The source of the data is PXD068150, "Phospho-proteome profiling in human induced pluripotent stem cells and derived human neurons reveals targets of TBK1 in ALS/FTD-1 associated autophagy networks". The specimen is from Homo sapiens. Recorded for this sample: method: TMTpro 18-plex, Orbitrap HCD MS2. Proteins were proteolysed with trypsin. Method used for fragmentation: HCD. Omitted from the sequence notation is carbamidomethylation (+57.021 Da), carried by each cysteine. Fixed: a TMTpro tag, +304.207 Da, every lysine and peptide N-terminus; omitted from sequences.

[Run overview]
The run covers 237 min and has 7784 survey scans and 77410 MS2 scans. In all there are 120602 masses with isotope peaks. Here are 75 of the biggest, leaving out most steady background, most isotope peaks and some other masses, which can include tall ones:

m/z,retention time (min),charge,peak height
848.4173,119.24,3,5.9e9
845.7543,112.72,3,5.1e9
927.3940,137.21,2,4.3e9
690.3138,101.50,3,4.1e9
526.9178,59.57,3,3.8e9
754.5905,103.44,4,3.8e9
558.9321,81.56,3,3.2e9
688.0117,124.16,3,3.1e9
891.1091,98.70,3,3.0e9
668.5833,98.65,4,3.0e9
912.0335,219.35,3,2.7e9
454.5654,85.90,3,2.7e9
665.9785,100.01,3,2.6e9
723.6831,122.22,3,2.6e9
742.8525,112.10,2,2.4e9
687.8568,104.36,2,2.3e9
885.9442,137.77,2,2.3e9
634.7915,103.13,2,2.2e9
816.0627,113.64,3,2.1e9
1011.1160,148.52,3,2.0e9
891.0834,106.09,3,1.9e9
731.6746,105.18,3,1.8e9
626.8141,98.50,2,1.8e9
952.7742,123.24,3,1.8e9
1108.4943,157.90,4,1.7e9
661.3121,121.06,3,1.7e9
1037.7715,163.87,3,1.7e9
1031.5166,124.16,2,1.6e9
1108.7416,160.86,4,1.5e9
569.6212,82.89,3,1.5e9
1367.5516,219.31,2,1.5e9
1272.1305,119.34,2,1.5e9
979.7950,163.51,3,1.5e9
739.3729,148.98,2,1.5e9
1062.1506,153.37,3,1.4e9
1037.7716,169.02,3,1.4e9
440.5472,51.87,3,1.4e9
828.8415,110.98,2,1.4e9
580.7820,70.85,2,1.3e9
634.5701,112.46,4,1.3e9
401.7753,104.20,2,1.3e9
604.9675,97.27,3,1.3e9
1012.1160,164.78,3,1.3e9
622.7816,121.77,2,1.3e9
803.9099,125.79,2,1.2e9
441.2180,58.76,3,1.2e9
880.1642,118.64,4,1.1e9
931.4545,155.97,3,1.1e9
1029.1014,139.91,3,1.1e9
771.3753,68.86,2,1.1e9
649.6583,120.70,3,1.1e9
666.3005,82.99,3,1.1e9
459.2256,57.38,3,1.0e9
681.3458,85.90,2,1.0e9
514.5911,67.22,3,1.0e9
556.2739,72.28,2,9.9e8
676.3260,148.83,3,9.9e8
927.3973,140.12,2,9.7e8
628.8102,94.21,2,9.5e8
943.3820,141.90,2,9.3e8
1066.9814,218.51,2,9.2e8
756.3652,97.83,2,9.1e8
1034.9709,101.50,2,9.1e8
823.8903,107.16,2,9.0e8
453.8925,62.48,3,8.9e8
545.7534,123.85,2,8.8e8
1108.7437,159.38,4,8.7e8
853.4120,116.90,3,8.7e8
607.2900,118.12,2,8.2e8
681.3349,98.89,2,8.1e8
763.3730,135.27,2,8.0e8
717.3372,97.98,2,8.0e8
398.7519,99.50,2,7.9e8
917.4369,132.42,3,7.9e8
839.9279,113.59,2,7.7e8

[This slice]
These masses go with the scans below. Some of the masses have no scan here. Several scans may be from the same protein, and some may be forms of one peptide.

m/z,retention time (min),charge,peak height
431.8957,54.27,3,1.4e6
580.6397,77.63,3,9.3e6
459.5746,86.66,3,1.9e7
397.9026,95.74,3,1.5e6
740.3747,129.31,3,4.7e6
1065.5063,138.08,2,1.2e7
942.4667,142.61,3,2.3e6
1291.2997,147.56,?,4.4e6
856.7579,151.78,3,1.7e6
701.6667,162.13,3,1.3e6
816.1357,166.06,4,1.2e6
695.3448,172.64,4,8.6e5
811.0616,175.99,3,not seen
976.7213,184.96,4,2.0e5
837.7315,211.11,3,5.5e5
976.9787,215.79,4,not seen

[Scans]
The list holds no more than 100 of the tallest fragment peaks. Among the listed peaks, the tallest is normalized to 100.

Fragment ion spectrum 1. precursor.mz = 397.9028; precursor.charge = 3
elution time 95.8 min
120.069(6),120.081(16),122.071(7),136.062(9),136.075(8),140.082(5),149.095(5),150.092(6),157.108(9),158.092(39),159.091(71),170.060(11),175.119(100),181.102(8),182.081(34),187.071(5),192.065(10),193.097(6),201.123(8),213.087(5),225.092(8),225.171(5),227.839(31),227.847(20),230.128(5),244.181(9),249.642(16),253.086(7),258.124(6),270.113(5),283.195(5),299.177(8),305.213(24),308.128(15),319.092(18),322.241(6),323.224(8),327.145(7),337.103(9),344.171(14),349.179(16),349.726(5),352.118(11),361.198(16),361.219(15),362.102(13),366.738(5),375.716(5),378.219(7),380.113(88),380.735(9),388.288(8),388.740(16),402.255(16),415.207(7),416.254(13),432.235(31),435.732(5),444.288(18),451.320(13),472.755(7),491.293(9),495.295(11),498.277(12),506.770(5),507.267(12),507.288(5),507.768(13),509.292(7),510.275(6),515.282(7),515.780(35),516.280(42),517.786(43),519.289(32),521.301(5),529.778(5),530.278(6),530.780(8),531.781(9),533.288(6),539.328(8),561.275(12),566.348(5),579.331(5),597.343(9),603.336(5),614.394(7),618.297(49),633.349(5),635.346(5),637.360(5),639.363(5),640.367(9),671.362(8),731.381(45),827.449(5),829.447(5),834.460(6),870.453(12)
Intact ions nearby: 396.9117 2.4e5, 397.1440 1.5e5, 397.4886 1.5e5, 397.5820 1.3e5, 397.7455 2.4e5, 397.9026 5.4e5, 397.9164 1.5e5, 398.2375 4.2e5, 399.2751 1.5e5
Fragment ions: [(175.119, "y1"), (361.198, "y2"), (181.102, "y2 2+"), (432.235, "y3"), (561.275, "y4"), (618.297, "y5"), (731.381, "y6"), (380.735, "b4 2+"), (416.254, "b5 2+"), (509.292, "b6 2+"), (157.108, "y1-H2O"), (158.092, "y1-NH3"), (344.171, "y2-NH3"), (415.207, "y3-NH3"), (614.394, "b3-NH3"), (159.091, "Imm-W"), (305.213, "intact tag")]
Match: RLGEAWR
Assignment confidence: 99%
From: Nestin (NES, P48681)

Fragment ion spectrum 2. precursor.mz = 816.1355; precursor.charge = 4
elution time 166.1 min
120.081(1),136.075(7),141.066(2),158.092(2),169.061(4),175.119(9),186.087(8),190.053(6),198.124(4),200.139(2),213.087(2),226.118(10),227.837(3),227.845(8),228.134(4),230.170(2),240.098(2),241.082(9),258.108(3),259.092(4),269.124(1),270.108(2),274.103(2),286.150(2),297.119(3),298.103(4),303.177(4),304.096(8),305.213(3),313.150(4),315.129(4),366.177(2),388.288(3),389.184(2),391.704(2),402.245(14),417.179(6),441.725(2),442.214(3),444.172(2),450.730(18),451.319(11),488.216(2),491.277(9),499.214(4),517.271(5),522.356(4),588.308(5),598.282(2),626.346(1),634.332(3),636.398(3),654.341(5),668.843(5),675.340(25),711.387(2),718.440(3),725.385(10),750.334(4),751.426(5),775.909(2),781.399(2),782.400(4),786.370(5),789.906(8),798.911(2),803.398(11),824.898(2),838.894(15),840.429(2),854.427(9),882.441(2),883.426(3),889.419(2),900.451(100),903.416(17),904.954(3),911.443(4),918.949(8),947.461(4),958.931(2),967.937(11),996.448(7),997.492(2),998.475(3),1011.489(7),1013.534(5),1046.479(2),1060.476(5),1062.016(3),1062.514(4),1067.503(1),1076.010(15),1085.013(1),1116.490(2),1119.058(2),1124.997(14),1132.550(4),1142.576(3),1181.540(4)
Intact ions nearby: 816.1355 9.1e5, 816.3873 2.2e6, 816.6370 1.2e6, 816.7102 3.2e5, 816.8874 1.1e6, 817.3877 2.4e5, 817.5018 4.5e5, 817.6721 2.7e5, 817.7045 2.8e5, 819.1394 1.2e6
Fragment ions: [(175.119, "y1"), (303.177, "y2"), (402.245, "y3"), (517.271, "y4"), (588.308, "y5"), (675.340, "y6"), (803.398, "y7"), (900.451, "y8"), (450.730, "y8 2+"), (1013.534, "y9"), (1142.576, "y10"), (491.277, "b2"), (654.341, "b3"), (782.400, "b4"), (911.443, "b5"), (998.475, "b6"), (634.332, "b8 2+"), (838.894, "b11 2+"), (903.416, "b12 2+"), (967.937, "b13 2+"), (996.448, "b14 2+"), (1060.476, "b15 2+"), (1124.997, "b16 2+"), (1181.540, "b17 2+"), (158.092, "y1-NH3"), (286.150, "y2-NH3"), (786.370, "y7-NH3"), (882.441, "y8-H2O"), (883.426, "y8-NH3"), (441.725, "y8-H2O 2+"), (442.214, "y8-NH3 2+"), (668.843, "b9-H3PO4 2+"), (725.385, "b10-H3PO4 2+"), (789.906, "b11-H3PO4 2+"), (854.427, "b12-H3PO4 2+"), (918.949, "b13-H3PO4 2+"), (958.931, "b13-H2O 2+"), (947.461, "b14-H3PO4 2+"), (1011.489, "b15-H3PO4 2+"), (1116.490, "b16-NH3 2+"), (626.346, "a3"), (186.087, "int GQ"), (198.124, "int PQ-CO"), (200.139, "int VQ-CO"), (226.118, "int PQ"), (228.134, "int VQ"), (240.098, "int QE-H2O"), (241.082, "int EE-H2O"), (258.108, "int QE"), (259.092, "int EE"), (274.103, "int SAD"), (297.119, "int EGQ-H2O"), (313.150, "int PQS"), (315.129, "int EGQ"), (444.172, "int EEGQ"), (499.214, "int PQSAD"), (598.282, "int PQSADV"), (136.075, "Imm-Y"), (305.213, "intact tag")]
Match: GEYQESLRS[+79.9663]LEEEGQELPQSADVQR
Assignment confidence: 95%
From: Nestin (NES, P48681)

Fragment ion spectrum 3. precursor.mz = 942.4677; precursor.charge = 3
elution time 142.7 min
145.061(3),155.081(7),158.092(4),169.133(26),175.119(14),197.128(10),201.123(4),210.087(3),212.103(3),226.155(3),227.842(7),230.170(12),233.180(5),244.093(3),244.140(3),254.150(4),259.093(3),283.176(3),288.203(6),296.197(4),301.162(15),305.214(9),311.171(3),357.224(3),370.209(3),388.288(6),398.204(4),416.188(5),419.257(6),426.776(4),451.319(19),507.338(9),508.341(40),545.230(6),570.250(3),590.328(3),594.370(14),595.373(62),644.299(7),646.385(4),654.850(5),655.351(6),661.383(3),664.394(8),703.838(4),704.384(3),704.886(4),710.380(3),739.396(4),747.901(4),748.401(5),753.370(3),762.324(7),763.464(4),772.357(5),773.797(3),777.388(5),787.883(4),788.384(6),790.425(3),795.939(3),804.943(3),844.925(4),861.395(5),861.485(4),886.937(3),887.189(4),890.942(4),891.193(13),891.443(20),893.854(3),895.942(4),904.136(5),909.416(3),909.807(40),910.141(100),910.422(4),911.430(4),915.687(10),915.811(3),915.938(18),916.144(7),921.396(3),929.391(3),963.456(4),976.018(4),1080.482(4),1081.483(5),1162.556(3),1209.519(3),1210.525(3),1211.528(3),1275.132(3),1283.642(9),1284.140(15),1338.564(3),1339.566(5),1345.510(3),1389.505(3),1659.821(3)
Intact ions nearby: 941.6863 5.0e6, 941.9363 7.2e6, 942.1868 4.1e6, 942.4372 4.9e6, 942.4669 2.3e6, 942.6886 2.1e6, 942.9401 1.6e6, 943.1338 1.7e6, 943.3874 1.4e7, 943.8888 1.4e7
Fragment ions: [(175.119, "y1"), (288.203, "y2"), (419.257, "b1"), (661.383, "b3"), (790.425, "b4"), (1162.556, "b7"), (976.018, "b12 2+"), (158.092, "y1-NH3"), (357.224, "y3-H3PO4"), (777.388, "y6-H3PO4"), (963.456, "y8-H3PO4"), (909.807, "p-H3PO4 3+"), (305.214, "intact tag"), (910.141, "p-H3PO4 3+ iso1")]
Match: NLEEEENLGKGEYQES[+79.9663]LR
Assignment confidence: 90%
From: Nestin (NES, P48681)

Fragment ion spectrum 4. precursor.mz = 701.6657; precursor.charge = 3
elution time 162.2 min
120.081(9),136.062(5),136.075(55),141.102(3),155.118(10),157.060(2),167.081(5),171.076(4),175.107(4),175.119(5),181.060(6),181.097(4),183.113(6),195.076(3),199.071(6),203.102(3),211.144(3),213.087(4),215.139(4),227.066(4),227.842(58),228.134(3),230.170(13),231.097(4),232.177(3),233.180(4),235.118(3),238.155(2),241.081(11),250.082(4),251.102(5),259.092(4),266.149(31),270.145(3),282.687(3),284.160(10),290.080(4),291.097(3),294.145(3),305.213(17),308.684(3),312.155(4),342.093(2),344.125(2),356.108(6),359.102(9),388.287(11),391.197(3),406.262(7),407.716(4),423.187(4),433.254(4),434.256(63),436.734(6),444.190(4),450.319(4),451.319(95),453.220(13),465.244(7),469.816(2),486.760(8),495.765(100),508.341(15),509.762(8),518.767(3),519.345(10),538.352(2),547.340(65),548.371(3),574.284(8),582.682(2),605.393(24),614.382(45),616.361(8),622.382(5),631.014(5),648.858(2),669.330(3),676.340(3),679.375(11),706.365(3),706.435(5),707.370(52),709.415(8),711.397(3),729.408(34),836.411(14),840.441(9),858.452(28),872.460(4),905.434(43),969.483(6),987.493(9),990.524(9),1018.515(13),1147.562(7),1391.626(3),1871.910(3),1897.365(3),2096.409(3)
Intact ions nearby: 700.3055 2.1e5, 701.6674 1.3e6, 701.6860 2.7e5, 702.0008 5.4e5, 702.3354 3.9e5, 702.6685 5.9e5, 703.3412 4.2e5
Fragment ions: [(451.319, "y1"), (614.382, "y2"), (729.408, "y3"), (858.452, "y4"), (987.493, "y5"), (434.256, "b1"), (547.340, "b2"), (707.370, "b3"), (836.411, "b4"), (711.397, "y3-H2O"), (840.441, "y4-H2O"), (969.483, "y5-H2O"), (905.434, "b5-H3PO4"), (1018.515, "b6-H3PO4"), (1147.562, "b7-H3PO4"), (1391.626, "b9-H3PO4"), (406.262, "a1"), (519.345, "a2"), (679.375, "a3"), (231.097, "int EE-CO"), (241.081, "int EE-H2O"), (259.092, "int EE"), (290.080, "int CE"), (136.075, "Imm-Y"), (305.213, "intact tag")]
Match: ELCES[+79.9663]LEEDYK
Assignment confidence: 99%
From: SKA complex subunit 1 (SKA1, Q96BD8)

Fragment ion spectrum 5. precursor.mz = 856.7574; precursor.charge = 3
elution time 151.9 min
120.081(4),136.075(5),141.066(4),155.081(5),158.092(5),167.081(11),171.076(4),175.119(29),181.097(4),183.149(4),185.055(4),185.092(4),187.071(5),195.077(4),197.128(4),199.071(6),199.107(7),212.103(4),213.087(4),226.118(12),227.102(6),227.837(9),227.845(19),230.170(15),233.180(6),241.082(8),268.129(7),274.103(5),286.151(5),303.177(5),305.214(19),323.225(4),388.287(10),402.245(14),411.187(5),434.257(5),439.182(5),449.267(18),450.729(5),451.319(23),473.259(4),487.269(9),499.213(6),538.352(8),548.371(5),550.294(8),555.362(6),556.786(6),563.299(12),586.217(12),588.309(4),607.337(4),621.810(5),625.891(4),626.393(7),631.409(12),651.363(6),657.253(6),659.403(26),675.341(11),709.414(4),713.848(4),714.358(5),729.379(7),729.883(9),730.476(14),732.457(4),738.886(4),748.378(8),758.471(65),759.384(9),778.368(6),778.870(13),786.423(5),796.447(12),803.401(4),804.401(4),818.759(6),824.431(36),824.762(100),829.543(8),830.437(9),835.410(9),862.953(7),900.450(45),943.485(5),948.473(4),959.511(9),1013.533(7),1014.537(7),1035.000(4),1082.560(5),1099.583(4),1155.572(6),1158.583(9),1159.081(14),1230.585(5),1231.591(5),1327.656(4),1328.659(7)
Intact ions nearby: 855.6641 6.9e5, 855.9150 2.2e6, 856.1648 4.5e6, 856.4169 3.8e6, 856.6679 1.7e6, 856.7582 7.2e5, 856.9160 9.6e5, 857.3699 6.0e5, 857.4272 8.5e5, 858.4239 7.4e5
Relative to scan 2, the neutral mass is about 693.26 Da lighter. Shared peaks include that scan's y2, y3, y5, y6, y7, y8, y8 2+ and y9. Shifted by that mass, divided by the ion's charge: scan 2's b12 2+ to 556.786 (b6 2+ here), b15 2+ to 713.848 (b9 2+ here), b16 2+ to 778.368 (b10 2+ here).
Fragment ions: [(175.119, "y1"), (303.177, "y2"), (402.245, "y3"), (588.309, "y5"), (675.341, "y6"), (803.401, "y7"), (900.450, "y8"), (450.729, "y8 2+"), (1013.533, "y9"), (1327.656, "y12"), (556.786, "b6 2+"), (713.848, "b9 2+"), (778.368, "b10 2+"), (158.092, "y1-NH3"), (286.151, "y2-NH3"), (729.379, "b10-H3PO4 2+"), (305.214, "intact tag"), (729.883, "b10-H3PO4 2+ iso1"), (1014.537, "y9 iso1")]
Match: LRS[+79.9663]LEEEGQELPQSADVQR
Assignment confidence: 99%
From: Nestin (NES, P48681)

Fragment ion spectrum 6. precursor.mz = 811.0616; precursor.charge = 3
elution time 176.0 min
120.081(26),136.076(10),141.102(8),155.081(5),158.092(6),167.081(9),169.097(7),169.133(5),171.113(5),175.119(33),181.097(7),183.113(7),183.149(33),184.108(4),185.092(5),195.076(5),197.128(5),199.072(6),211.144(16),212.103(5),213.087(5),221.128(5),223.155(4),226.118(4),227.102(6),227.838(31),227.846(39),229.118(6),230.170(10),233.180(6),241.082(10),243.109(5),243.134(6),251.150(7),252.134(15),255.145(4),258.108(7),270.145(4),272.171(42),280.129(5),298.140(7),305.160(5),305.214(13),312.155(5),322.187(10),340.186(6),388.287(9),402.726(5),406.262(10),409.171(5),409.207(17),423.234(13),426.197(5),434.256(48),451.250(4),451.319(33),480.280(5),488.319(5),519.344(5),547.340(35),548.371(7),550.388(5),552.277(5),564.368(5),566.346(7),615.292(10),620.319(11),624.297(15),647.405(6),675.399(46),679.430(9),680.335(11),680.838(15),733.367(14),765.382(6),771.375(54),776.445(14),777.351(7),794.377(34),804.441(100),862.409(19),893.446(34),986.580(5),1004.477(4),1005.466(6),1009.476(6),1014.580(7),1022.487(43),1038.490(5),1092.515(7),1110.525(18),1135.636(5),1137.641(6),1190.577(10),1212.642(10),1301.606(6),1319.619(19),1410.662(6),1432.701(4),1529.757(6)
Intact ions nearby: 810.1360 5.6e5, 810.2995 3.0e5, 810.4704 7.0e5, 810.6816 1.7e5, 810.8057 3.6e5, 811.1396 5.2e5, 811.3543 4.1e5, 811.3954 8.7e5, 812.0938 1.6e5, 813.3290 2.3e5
Fragment ions: [(175.119, "y1"), (322.187, "y2"), (423.234, "y3"), (552.277, "y4"), (680.335, "y5"), (794.377, "y6"), (893.446, "y7"), (1022.487, "y8"), (434.256, "b1"), (547.340, "b2"), (675.399, "b3"), (804.441, "b4"), (1014.580, "b6"), (158.092, "y1-NH3"), (305.160, "y2-NH3"), (777.351, "y6-NH3"), (1004.477, "y8-H2O"), (1005.466, "y8-NH3"), (1190.577, "y10-H3PO4"), (1319.619, "y11-H3PO4"), (1432.701, "y12-H3PO4"), (1529.757, "y13-H3PO4"), (765.382, "y13-H3PO4 2+"), (1212.642, "b8-H3PO4"), (406.262, "a1"), (519.344, "a2"), (647.405, "a3"), (776.445, "a4"), (986.580, "a6"), (183.149, "int PL-CO"), (211.144, "int PL"), (227.102, "int EP"), (229.118, "int VE"), (243.109, "int NQ"), (243.134, "int LE"), (258.108, "int QE"), (340.186, "int EPL"), (120.081, "Imm-F"), (305.214, "intact tag")]
Match: EIQEPLES[+79.9663]VEVNQETFR
Assignment confidence: 99%
From: Nestin (NES, P48681)

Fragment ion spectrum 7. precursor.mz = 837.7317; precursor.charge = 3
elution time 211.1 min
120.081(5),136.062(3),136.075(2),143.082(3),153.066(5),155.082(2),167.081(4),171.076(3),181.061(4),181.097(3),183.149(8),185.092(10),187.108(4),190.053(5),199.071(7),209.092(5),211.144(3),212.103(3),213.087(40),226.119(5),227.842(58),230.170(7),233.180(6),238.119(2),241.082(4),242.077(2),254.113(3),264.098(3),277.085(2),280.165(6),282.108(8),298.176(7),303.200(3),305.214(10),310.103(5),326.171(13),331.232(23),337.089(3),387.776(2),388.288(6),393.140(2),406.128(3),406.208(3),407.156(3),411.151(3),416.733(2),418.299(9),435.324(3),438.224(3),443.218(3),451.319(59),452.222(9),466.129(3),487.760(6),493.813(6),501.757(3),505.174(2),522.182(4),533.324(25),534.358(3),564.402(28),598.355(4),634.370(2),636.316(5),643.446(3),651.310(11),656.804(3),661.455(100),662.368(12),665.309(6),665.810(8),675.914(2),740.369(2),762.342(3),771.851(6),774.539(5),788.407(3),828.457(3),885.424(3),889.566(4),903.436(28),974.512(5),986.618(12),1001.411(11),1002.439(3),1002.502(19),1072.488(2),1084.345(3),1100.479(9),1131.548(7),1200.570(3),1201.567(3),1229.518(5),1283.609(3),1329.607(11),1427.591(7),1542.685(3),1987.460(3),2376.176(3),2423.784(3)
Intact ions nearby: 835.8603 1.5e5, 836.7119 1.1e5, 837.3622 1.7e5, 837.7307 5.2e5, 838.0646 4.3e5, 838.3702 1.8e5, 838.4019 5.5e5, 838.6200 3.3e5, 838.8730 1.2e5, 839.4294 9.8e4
Fragment ions: [(451.319, "y1"), (564.402, "y2"), (661.455, "y3"), (331.232, "y3 2+"), (774.539, "y4"), (387.776, "y4 2+"), (889.566, "y5"), (986.618, "y6"), (493.813, "y6 2+"), (418.299, "b1"), (533.324, "b2"), (662.368, "b3"), (1001.411, "b6"), (1100.479, "b7"), (1229.518, "b8"), (643.446, "y3-H2O"), (788.407, "b5-H3PO4"), (903.436, "b6-H3PO4"), (1002.502, "b7-H3PO4"), (1131.548, "b8-H3PO4"), (1427.591, "b10-H3PO4"), (634.370, "a3"), (1072.488, "a7"), (183.149, "int LP-CO"), (185.092, "int PD-CO"), (211.144, "int LP"), (213.087, "int PD"), (326.171, "int PDL"), (305.214, "intact tag")]
Match: LDEGS[+79.9663]DVES[+79.9663]EPDLPLK
Assignment confidence: 99%
From: Paired box protein Pax-7 (PAX7, P23759)

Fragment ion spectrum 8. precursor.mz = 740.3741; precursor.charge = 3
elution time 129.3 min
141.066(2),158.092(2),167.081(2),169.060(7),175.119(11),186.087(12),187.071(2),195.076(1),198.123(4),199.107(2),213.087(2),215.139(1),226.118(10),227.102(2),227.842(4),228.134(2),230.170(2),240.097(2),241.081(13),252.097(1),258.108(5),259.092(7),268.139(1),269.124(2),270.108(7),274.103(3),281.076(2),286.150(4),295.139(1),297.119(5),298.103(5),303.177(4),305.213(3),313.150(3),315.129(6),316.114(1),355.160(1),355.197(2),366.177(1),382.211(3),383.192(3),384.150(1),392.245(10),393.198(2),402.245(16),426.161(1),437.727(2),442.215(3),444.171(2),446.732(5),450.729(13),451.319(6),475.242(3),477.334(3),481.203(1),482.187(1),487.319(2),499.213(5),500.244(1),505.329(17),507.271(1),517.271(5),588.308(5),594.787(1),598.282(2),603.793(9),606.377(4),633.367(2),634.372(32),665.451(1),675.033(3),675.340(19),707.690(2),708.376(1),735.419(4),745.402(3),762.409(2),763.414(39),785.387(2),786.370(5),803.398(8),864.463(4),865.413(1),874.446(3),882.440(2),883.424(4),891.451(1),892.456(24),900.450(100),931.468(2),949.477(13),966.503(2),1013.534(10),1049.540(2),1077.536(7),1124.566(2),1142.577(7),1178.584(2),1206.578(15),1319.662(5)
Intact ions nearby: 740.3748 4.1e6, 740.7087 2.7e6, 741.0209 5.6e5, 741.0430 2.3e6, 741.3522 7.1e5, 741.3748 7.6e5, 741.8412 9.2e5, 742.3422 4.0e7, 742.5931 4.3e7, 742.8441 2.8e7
Against scan 5, the neutral mass is about 349.15 Da lighter. Shared peaks include that scan's y2, y3, y5, y6, y7, y8, y8 2+ and y9.
Fragment ions: [(175.119, "y1"), (303.177, "y2"), (402.245, "y3"), (517.271, "y4"), (588.308, "y5"), (675.340, "y6"), (803.398, "y7"), (900.450, "y8"), (450.729, "y8 2+"), (1013.534, "y9"), (507.271, "y9 2+"), (1142.577, "y10"), (392.245, "b1"), (505.329, "b2"), (634.372, "b3"), (763.414, "b4"), (892.456, "b5"), (949.477, "b6"), (1077.536, "b7"), (1206.578, "b8"), (1319.662, "b9"), (158.092, "y1-NH3"), (286.150, "y2-NH3"), (500.244, "y4-NH3"), (785.387, "y7-H2O"), (786.370, "y7-NH3"), (393.198, "y7-H2O 2+"), (882.440, "y8-H2O"), (883.424, "y8-NH3"), (442.215, "y8-NH3 2+"), (1124.566, "y10-H2O"), (487.319, "b2-H2O"), (745.402, "b4-H2O"), (874.446, "b5-H2O"), (931.468, "b6-H2O"), (477.334, "a2"), (606.377, "a3"), (735.419, "a4"), (864.463, "a5"), (1049.540, "a7"), (1178.584, "a8"), (169.060, "int EG-H2O"), (186.087, "int GQ"), (187.071, "int EG"), (198.123, "int PQ-CO"), (226.118, "int PQ"), (228.134, "int VQ"), (240.097, "int QE-H2O"), (241.081, "int EE-H2O"), (258.108, "int QE"), (259.092, "int EE"), (274.103, "int SAD"), (295.139, "int PQS-H2O"), (297.119, "int EGQ-H2O"), (298.103, "int EEG-H2O"), (313.150, "int PQS"), (315.129, "int EGQ"), (316.114, "int EEG"), (444.171, "int EEGQ"), (499.213, "int PQSAD"), (598.282, "int PQSADV"), (305.213, "intact tag")]
Match: SLEEEGQELPQSADVQR
Assignment confidence: 99%
From: Nestin (NES, P48681)

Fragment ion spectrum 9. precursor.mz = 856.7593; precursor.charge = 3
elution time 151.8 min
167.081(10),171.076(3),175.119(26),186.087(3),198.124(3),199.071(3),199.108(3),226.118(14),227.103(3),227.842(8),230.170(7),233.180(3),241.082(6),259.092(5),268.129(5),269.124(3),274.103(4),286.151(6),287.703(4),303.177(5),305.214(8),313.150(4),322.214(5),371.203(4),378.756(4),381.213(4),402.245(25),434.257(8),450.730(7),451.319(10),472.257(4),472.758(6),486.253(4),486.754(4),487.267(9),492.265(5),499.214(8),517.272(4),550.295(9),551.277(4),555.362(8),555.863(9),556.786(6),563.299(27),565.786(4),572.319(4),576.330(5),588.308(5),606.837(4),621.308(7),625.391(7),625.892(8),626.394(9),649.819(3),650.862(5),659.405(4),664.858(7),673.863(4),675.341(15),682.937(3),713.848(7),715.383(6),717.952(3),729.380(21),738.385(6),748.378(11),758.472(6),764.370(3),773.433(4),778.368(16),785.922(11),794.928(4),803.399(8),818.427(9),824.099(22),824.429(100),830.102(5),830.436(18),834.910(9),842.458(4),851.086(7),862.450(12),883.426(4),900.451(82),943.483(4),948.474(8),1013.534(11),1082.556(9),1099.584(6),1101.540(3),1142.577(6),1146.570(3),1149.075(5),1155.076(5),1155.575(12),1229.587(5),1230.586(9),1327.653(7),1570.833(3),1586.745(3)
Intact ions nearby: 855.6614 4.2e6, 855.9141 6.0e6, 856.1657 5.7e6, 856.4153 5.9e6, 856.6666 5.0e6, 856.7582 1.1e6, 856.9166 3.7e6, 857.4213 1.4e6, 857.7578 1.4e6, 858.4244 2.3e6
Same precursor as scan 5 and at about the same time. Shared peaks include that scan's y3, y5, y6, y7, y8, y8 2+, y9 and y12.
Fragment ions: [(175.119, "y1"), (303.177, "y2"), (402.245, "y3"), (517.272, "y4"), (588.308, "y5"), (675.341, "y6"), (803.399, "y7"), (900.451, "y8"), (450.730, "y8 2+"), (1013.534, "y9"), (1142.577, "y10"), (1327.653, "y12"), (287.703, "b2 2+"), (371.203, "b3 2+"), (492.265, "b5 2+"), (556.786, "b6 2+"), (621.308, "b7 2+"), (649.819, "b8 2+"), (713.848, "b9 2+"), (778.368, "b10 2+"), (834.910, "b11 2+"), (286.151, "y2-NH3"), (322.214, "b3-H3PO4 2+"), (378.756, "b4-H3PO4 2+"), (572.319, "b7-H3PO4 2+"), (664.858, "b9-H3PO4 2+"), (729.380, "b10-H3PO4 2+"), (1570.833, "b11-H3PO4"), (785.922, "b11-H3PO4 2+"), (824.099, "p-H3PO4 3+"), (851.086, "p-NH3 3+"), (186.087, "int GQ"), (198.124, "int PQ-CO"), (226.118, "int PQ"), (241.082, "int EE-H2O"), (259.092, "int EE"), (274.103, "int SAD"), (313.150, "int PQS"), (499.214, "int PQSAD"), (305.214, "intact tag")]
Match: LRS[+79.9663]LEEEGQELPQSADVQR
Assignment confidence: 99%
From: Nestin (NES, P48681)

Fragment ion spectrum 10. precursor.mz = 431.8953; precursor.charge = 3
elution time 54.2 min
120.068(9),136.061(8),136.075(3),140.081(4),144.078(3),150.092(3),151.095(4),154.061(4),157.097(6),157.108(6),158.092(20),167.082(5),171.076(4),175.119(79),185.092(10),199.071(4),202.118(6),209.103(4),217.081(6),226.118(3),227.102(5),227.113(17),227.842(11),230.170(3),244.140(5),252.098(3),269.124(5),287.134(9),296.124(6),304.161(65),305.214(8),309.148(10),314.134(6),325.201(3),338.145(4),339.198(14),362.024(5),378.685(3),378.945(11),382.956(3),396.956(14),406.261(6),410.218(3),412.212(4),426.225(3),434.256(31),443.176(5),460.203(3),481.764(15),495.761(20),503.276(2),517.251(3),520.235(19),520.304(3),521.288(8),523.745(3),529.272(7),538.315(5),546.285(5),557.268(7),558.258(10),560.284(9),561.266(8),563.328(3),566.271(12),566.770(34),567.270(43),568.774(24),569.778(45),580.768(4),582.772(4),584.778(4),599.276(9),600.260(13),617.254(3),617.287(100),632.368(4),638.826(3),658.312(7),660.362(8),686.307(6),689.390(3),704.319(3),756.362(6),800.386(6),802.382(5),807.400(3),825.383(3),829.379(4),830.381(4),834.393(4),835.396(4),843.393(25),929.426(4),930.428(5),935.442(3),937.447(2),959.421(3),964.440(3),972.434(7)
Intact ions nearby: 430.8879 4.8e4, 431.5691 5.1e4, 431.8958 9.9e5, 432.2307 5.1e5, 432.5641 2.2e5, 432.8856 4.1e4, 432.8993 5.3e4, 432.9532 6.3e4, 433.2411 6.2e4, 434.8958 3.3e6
Fragment ions: [(175.119, "y1"), (304.161, "y2"), (520.235, "y4"), (617.287, "y5"), (309.148, "y5 2+"), (434.256, "b1"), (521.288, "b2"), (339.198, "b3 2+"), (495.761, "b6 2+"), (560.284, "b7 2+"), (157.108, "y1-H2O"), (158.092, "y1-NH3"), (287.134, "y2-NH3"), (599.276, "y5-H2O"), (600.260, "y5-NH3"), (756.362, "y6-NH3"), (378.685, "y6-NH3 2+"), (843.393, "y7-NH3"), (503.276, "b2-H2O"), (660.362, "b3-NH3"), (406.261, "a1"), (157.097, "int PS-CO"), (167.082, "int PS-H2O"), (185.092, "int PS"), (199.071, "int SE-H2O"), (217.081, "int SE"), (244.140, "int SR"), (296.124, "int PSE-H2O"), (314.134, "int PSE"), (443.176, "int PSEE"), (305.214, "intact tag")]
Match: ESRPSEER
Assignment confidence: 85%
From: Eukaryotic translation initiation factor 3 subunit A (EIF3A, Q14152)

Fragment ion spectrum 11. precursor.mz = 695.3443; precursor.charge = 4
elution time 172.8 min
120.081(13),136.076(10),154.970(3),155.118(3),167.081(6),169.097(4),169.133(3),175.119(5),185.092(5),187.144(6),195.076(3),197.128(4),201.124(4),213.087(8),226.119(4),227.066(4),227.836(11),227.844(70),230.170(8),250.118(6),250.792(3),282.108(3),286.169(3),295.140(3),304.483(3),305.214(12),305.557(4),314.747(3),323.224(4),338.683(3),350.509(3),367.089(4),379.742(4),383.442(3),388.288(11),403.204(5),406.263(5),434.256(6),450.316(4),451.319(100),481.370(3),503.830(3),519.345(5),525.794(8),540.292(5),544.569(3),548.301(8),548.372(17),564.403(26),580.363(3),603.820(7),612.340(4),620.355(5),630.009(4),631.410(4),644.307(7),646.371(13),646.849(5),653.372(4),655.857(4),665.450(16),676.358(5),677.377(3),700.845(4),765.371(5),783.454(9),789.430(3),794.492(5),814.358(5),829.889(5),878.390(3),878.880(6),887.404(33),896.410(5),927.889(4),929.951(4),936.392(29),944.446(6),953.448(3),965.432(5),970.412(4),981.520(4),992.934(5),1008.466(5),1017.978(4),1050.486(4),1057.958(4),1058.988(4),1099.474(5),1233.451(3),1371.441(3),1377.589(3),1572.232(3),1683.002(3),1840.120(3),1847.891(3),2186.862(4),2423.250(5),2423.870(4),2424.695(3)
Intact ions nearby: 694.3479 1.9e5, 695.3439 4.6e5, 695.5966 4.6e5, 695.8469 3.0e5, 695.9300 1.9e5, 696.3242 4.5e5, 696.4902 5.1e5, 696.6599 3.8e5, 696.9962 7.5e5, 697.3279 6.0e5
Fragment ions: [(451.319, "y1"), (564.403, "y2"), (665.450, "y3"), (794.492, "y4"), (434.256, "b1"), (548.301, "b2"), (676.358, "b3"), (965.432, "b5"), (814.358, "b10 2+"), (878.880, "b11 2+"), (936.392, "b12 2+"), (992.934, "b13 2+"), (644.307, "b8-H3PO4 2+"), (700.845, "b9-H3PO4 2+"), (765.371, "b10-H3PO4 2+"), (829.889, "b11-H3PO4 2+"), (887.404, "b12-H3PO4 2+"), (1008.466, "b14-H3PO4 2+"), (1058.988, "b15-H3PO4 2+"), (1099.474, "b15-NH3 2+"), (406.263, "a1"), (305.214, "intact tag")]
Match: ENQECPRS[+79.9663]LEEDLETLK
Assignment confidence: 99%
From: Nestin (NES, P48681)

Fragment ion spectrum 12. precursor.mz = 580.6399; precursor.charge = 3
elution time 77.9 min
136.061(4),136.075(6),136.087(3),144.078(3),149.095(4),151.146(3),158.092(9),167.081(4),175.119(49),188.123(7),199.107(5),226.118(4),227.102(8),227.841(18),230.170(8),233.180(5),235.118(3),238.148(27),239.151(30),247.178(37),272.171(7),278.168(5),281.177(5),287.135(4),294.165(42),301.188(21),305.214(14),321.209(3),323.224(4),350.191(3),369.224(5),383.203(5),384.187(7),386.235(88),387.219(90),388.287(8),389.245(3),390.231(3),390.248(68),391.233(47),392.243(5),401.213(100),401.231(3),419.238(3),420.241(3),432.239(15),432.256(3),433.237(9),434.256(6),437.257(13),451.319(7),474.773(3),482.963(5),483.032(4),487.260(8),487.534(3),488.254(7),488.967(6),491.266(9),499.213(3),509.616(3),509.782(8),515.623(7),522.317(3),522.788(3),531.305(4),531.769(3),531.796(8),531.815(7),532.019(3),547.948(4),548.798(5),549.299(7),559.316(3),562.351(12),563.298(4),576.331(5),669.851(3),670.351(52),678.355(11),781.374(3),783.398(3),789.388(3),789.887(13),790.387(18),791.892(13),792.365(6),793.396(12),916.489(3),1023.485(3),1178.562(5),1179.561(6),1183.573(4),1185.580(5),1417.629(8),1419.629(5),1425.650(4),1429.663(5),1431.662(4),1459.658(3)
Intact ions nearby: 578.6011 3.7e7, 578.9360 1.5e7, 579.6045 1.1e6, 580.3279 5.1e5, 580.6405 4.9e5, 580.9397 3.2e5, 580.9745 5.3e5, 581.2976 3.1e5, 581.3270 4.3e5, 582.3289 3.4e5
Fragment ions: [(175.119, "y1"), (401.213, "y3"), (474.773, "y5 2+"), (434.256, "b1"), (563.298, "b2"), (792.365, "b4"), (670.351, "b6 2+"), (783.398, "b8 2+"), (158.092, "y1-NH3"), (287.135, "y2-NH3"), (383.203, "y3-H2O"), (384.187, "y3-NH3"), (499.213, "y4-NH3"), (305.214, "intact tag")]
Match: EENDKDPER
Assignment confidence: 95%
From: Eukaryotic translation initiation factor 3 subunit A (EIF3A, Q14152)

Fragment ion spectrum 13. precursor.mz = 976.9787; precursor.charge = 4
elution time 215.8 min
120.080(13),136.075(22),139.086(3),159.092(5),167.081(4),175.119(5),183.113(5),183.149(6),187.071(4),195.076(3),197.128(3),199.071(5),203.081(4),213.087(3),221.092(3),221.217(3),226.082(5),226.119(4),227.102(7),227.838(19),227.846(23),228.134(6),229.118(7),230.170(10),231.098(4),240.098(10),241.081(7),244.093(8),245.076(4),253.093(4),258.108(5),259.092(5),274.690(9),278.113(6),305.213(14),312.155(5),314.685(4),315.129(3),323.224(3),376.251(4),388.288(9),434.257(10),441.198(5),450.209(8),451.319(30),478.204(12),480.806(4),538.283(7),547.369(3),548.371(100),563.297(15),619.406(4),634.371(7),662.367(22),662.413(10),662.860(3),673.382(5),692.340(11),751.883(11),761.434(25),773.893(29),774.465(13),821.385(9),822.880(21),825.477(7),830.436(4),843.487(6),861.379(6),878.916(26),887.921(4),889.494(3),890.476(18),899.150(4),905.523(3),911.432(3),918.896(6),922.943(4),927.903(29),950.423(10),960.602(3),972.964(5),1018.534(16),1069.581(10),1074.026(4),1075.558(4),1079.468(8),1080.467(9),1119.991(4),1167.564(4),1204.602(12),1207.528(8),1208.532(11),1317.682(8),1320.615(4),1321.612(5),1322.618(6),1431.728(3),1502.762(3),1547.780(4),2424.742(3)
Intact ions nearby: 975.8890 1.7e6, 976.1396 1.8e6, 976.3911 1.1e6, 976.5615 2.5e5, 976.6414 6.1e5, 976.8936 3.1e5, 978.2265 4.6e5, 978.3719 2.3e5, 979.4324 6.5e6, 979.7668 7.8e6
Fragment ions: [(451.319, "y1"), (548.371, "y2"), (274.690, "y2 2+"), (774.465, "y4"), (1167.564, "y7"), (822.880, "y12 2+"), (434.257, "b1"), (563.297, "b2"), (662.367, "b3"), (761.434, "b4"), (890.476, "b5"), (1018.534, "b6"), (1075.558, "b7"), (1204.602, "b8"), (1317.682, "b9"), (1431.728, "b10"), (1502.762, "b11"), (843.487, "y5-H3PO4"), (1069.581, "y7-H3PO4"), (773.893, "y12-H3PO4 2+"), (830.436, "y13-H3PO4 2+"), (634.371, "a3"), (187.071, "int GE"), (213.087, "int TE-H2O"), (226.082, "int GEG-H2O"), (227.102, "int PE"), (228.134, "int LN"), (229.118, "int EV"), (231.098, "int TE"), (240.098, "int EQ-H2O"), (241.081, "int EE-H2O"), (244.093, "int GEG"), (258.108, "int EQ"), (259.092, "int EE"), (315.129, "int EQG"), (478.204, "int PGEGH"), (159.092, "Imm-W"), (305.213, "intact tag")]
Match: EEVVEQGELNATEEVWIPGEGHPES[+79.9663]PEPK picked at isotope +1
Assignment confidence: 99%
From: Nestin (NES, P48681)

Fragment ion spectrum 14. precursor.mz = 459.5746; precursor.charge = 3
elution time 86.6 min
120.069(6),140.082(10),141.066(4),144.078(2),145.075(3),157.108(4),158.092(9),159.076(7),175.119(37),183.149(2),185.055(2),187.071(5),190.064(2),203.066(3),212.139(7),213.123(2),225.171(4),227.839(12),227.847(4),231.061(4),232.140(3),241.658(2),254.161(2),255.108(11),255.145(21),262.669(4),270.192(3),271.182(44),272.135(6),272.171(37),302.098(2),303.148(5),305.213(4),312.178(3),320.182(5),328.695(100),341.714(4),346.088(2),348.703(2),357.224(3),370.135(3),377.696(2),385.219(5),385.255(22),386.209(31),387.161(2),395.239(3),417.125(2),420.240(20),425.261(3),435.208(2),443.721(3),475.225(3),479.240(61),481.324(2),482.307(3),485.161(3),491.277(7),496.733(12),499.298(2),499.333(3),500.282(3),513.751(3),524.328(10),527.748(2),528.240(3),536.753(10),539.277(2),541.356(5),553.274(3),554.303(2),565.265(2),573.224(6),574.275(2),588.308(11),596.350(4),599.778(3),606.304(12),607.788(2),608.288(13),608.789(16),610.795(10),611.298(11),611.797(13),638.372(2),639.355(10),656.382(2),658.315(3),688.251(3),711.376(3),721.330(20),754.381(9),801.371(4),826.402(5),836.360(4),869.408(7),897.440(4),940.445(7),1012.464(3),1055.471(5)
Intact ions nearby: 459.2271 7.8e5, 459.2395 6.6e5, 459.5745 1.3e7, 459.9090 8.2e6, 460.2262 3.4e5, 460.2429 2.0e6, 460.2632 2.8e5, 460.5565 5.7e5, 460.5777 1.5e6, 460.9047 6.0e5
Fragment ions: [(175.119, "y1"), (272.171, "y2"), (385.255, "y3"), (541.356, "y4"), (271.182, "y4 2+"), (656.382, "y5"), (328.695, "y5 2+"), (386.209, "y6 2+"), (443.721, "y7 2+"), (479.240, "y8 2+"), (420.240, "b1"), (491.277, "b2"), (606.304, "b3"), (721.330, "b4"), (836.360, "b5"), (496.733, "b6 2+"), (553.274, "b7 2+"), (157.108, "y1-H2O"), (158.092, "y1-NH3"), (254.161, "y2-H2O"), (255.145, "y2-NH3"), (524.328, "y4-NH3"), (262.669, "y4-NH3 2+"), (638.372, "y5-H2O"), (639.355, "y5-NH3"), (320.182, "y5-NH3 2+"), (754.381, "y6-NH3"), (377.696, "y6-NH3 2+"), (869.408, "y7-NH3"), (435.208, "y7-NH3 2+"), (940.445, "y8-NH3"), (159.076, "int AD-CO"), (187.071, "int AD"), (203.066, "int DD-CO"), (231.061, "int DD"), (270.192, "int RI"), (272.135, "int DR"), (302.098, "int ADD"), (346.088, "int DDD"), (385.219, "int DRI"), (387.161, "int DDR"), (417.125, "int ADDD"), (305.213, "intact tag")]
Match: N[+0.9840]ADDDRIPR
Assignment confidence: 99%
From: Eukaryotic translation initiation factor 3 subunit A (EIF3A, Q14152)

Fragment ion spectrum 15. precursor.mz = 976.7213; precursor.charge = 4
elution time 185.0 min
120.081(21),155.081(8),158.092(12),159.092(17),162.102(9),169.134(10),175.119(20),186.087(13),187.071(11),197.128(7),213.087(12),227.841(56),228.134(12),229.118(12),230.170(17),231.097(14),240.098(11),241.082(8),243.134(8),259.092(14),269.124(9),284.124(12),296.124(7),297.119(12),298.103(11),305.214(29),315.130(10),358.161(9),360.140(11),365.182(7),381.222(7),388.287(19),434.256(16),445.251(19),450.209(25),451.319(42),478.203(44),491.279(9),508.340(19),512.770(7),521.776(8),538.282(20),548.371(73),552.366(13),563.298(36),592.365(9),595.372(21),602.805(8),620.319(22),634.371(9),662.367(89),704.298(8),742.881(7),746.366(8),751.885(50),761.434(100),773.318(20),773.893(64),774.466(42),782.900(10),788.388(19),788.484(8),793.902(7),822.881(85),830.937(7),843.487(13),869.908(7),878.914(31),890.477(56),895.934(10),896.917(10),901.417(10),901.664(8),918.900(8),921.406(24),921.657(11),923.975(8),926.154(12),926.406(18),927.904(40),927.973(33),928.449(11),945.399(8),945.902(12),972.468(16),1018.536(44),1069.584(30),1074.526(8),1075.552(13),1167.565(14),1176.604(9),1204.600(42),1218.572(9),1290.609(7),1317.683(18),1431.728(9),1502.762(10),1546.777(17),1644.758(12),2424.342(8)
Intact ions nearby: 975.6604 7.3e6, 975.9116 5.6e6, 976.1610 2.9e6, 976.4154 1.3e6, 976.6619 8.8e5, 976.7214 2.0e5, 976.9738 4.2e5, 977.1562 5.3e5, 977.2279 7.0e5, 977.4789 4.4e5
Fragment ions: [(451.319, "y1"), (548.371, "y2"), (774.466, "y4"), (1167.565, "y7"), (1644.758, "y12"), (822.881, "y12 2+"), (972.468, "y14 2+"), (434.256, "b1"), (563.298, "b2"), (662.367, "b3"), (761.434, "b4"), (890.477, "b5"), (1018.536, "b6"), (1075.552, "b7"), (1204.600, "b8"), (1317.683, "b9"), (1431.728, "b10"), (1502.762, "b11"), (843.487, "y5-H3PO4"), (1069.584, "y7-H3PO4"), (1546.777, "y12-H3PO4"), (773.893, "y12-H3PO4 2+"), (634.371, "a3"), (1176.604, "a8"), (155.081, "int PG"), (158.092, "int QG-CO"), (186.087, "int QG"), (187.071, "int GE"), (213.087, "int TE-H2O"), (228.134, "int LN"), (229.118, "int EV"), (231.097, "int TE"), (241.082, "int EE-H2O"), (243.134, "int EL"), (259.092, "int EE"), (284.124, "int PGE"), (297.119, "int EQG-H2O"), (315.130, "int EQG"), (358.161, "int EEV"), (360.140, "int TEE"), (478.203, "int PGEGH"), (159.092, "Imm-W"), (305.214, "intact tag")]
Match: EEVVEQGELNATEEVWIPGEGHPES[+79.9663]PEPK
Assignment confidence: 99%
From: Nestin (NES, P48681)

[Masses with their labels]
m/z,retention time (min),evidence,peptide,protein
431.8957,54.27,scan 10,ESRPSEER,EIF3A
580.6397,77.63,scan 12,EENDKDPER,EIF3A
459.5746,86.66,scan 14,N[+0.9840]ADDDRIPR,EIF3A
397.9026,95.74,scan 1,RLGEAWR,NES
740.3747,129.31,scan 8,SLEEEGQELPQSADVQR,NES
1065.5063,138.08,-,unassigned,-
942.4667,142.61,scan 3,NLEEEENLGKGEYQES[+79.9663]LR,NES
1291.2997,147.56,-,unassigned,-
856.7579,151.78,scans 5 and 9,LRS[+79.9663]LEEEGQELPQSADVQR,NES
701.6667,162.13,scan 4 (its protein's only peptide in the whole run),ELCES[+79.9663]LEEDYK,SKA1 (rests on one peptide)
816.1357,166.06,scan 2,GEYQESLRS[+79.9663]LEEEGQELPQSADVQR,NES
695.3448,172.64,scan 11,ENQECPRS[+79.9663]LEEDLETLK,NES
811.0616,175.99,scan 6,EIQEPLES[+79.9663]VEVNQETFR,NES
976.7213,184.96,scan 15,EEVVEQGELNATEEVWIPGEGHPES[+79.9663]PEPK,NES
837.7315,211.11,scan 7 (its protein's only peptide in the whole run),LDEGS[+79.9663]DVES[+79.9663]EPDLPLK,PAX7 (rests on one peptide)
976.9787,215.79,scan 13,EEVVEQGELNATEEVWIPGEGHPES[+79.9663]PEPK picked at isotope +1,NES

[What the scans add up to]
- Scans 1, 2, 3, 5, 6, 8, 9, 11, 13 and 15: 8 peptides of Nestin (NES, P48681). These scans cover residues 181-187, 571-587, 866-882, 916-950 and 992-1020 of its 1621 residues.
- Scans 10, 12 and 14: 3 peptides of Eukaryotic translation initiation factor 3 subunit A (EIF3A, Q14152). These scans cover residues 1122-1130, 1194-1201 and 1217-1225 of its 1382 residues.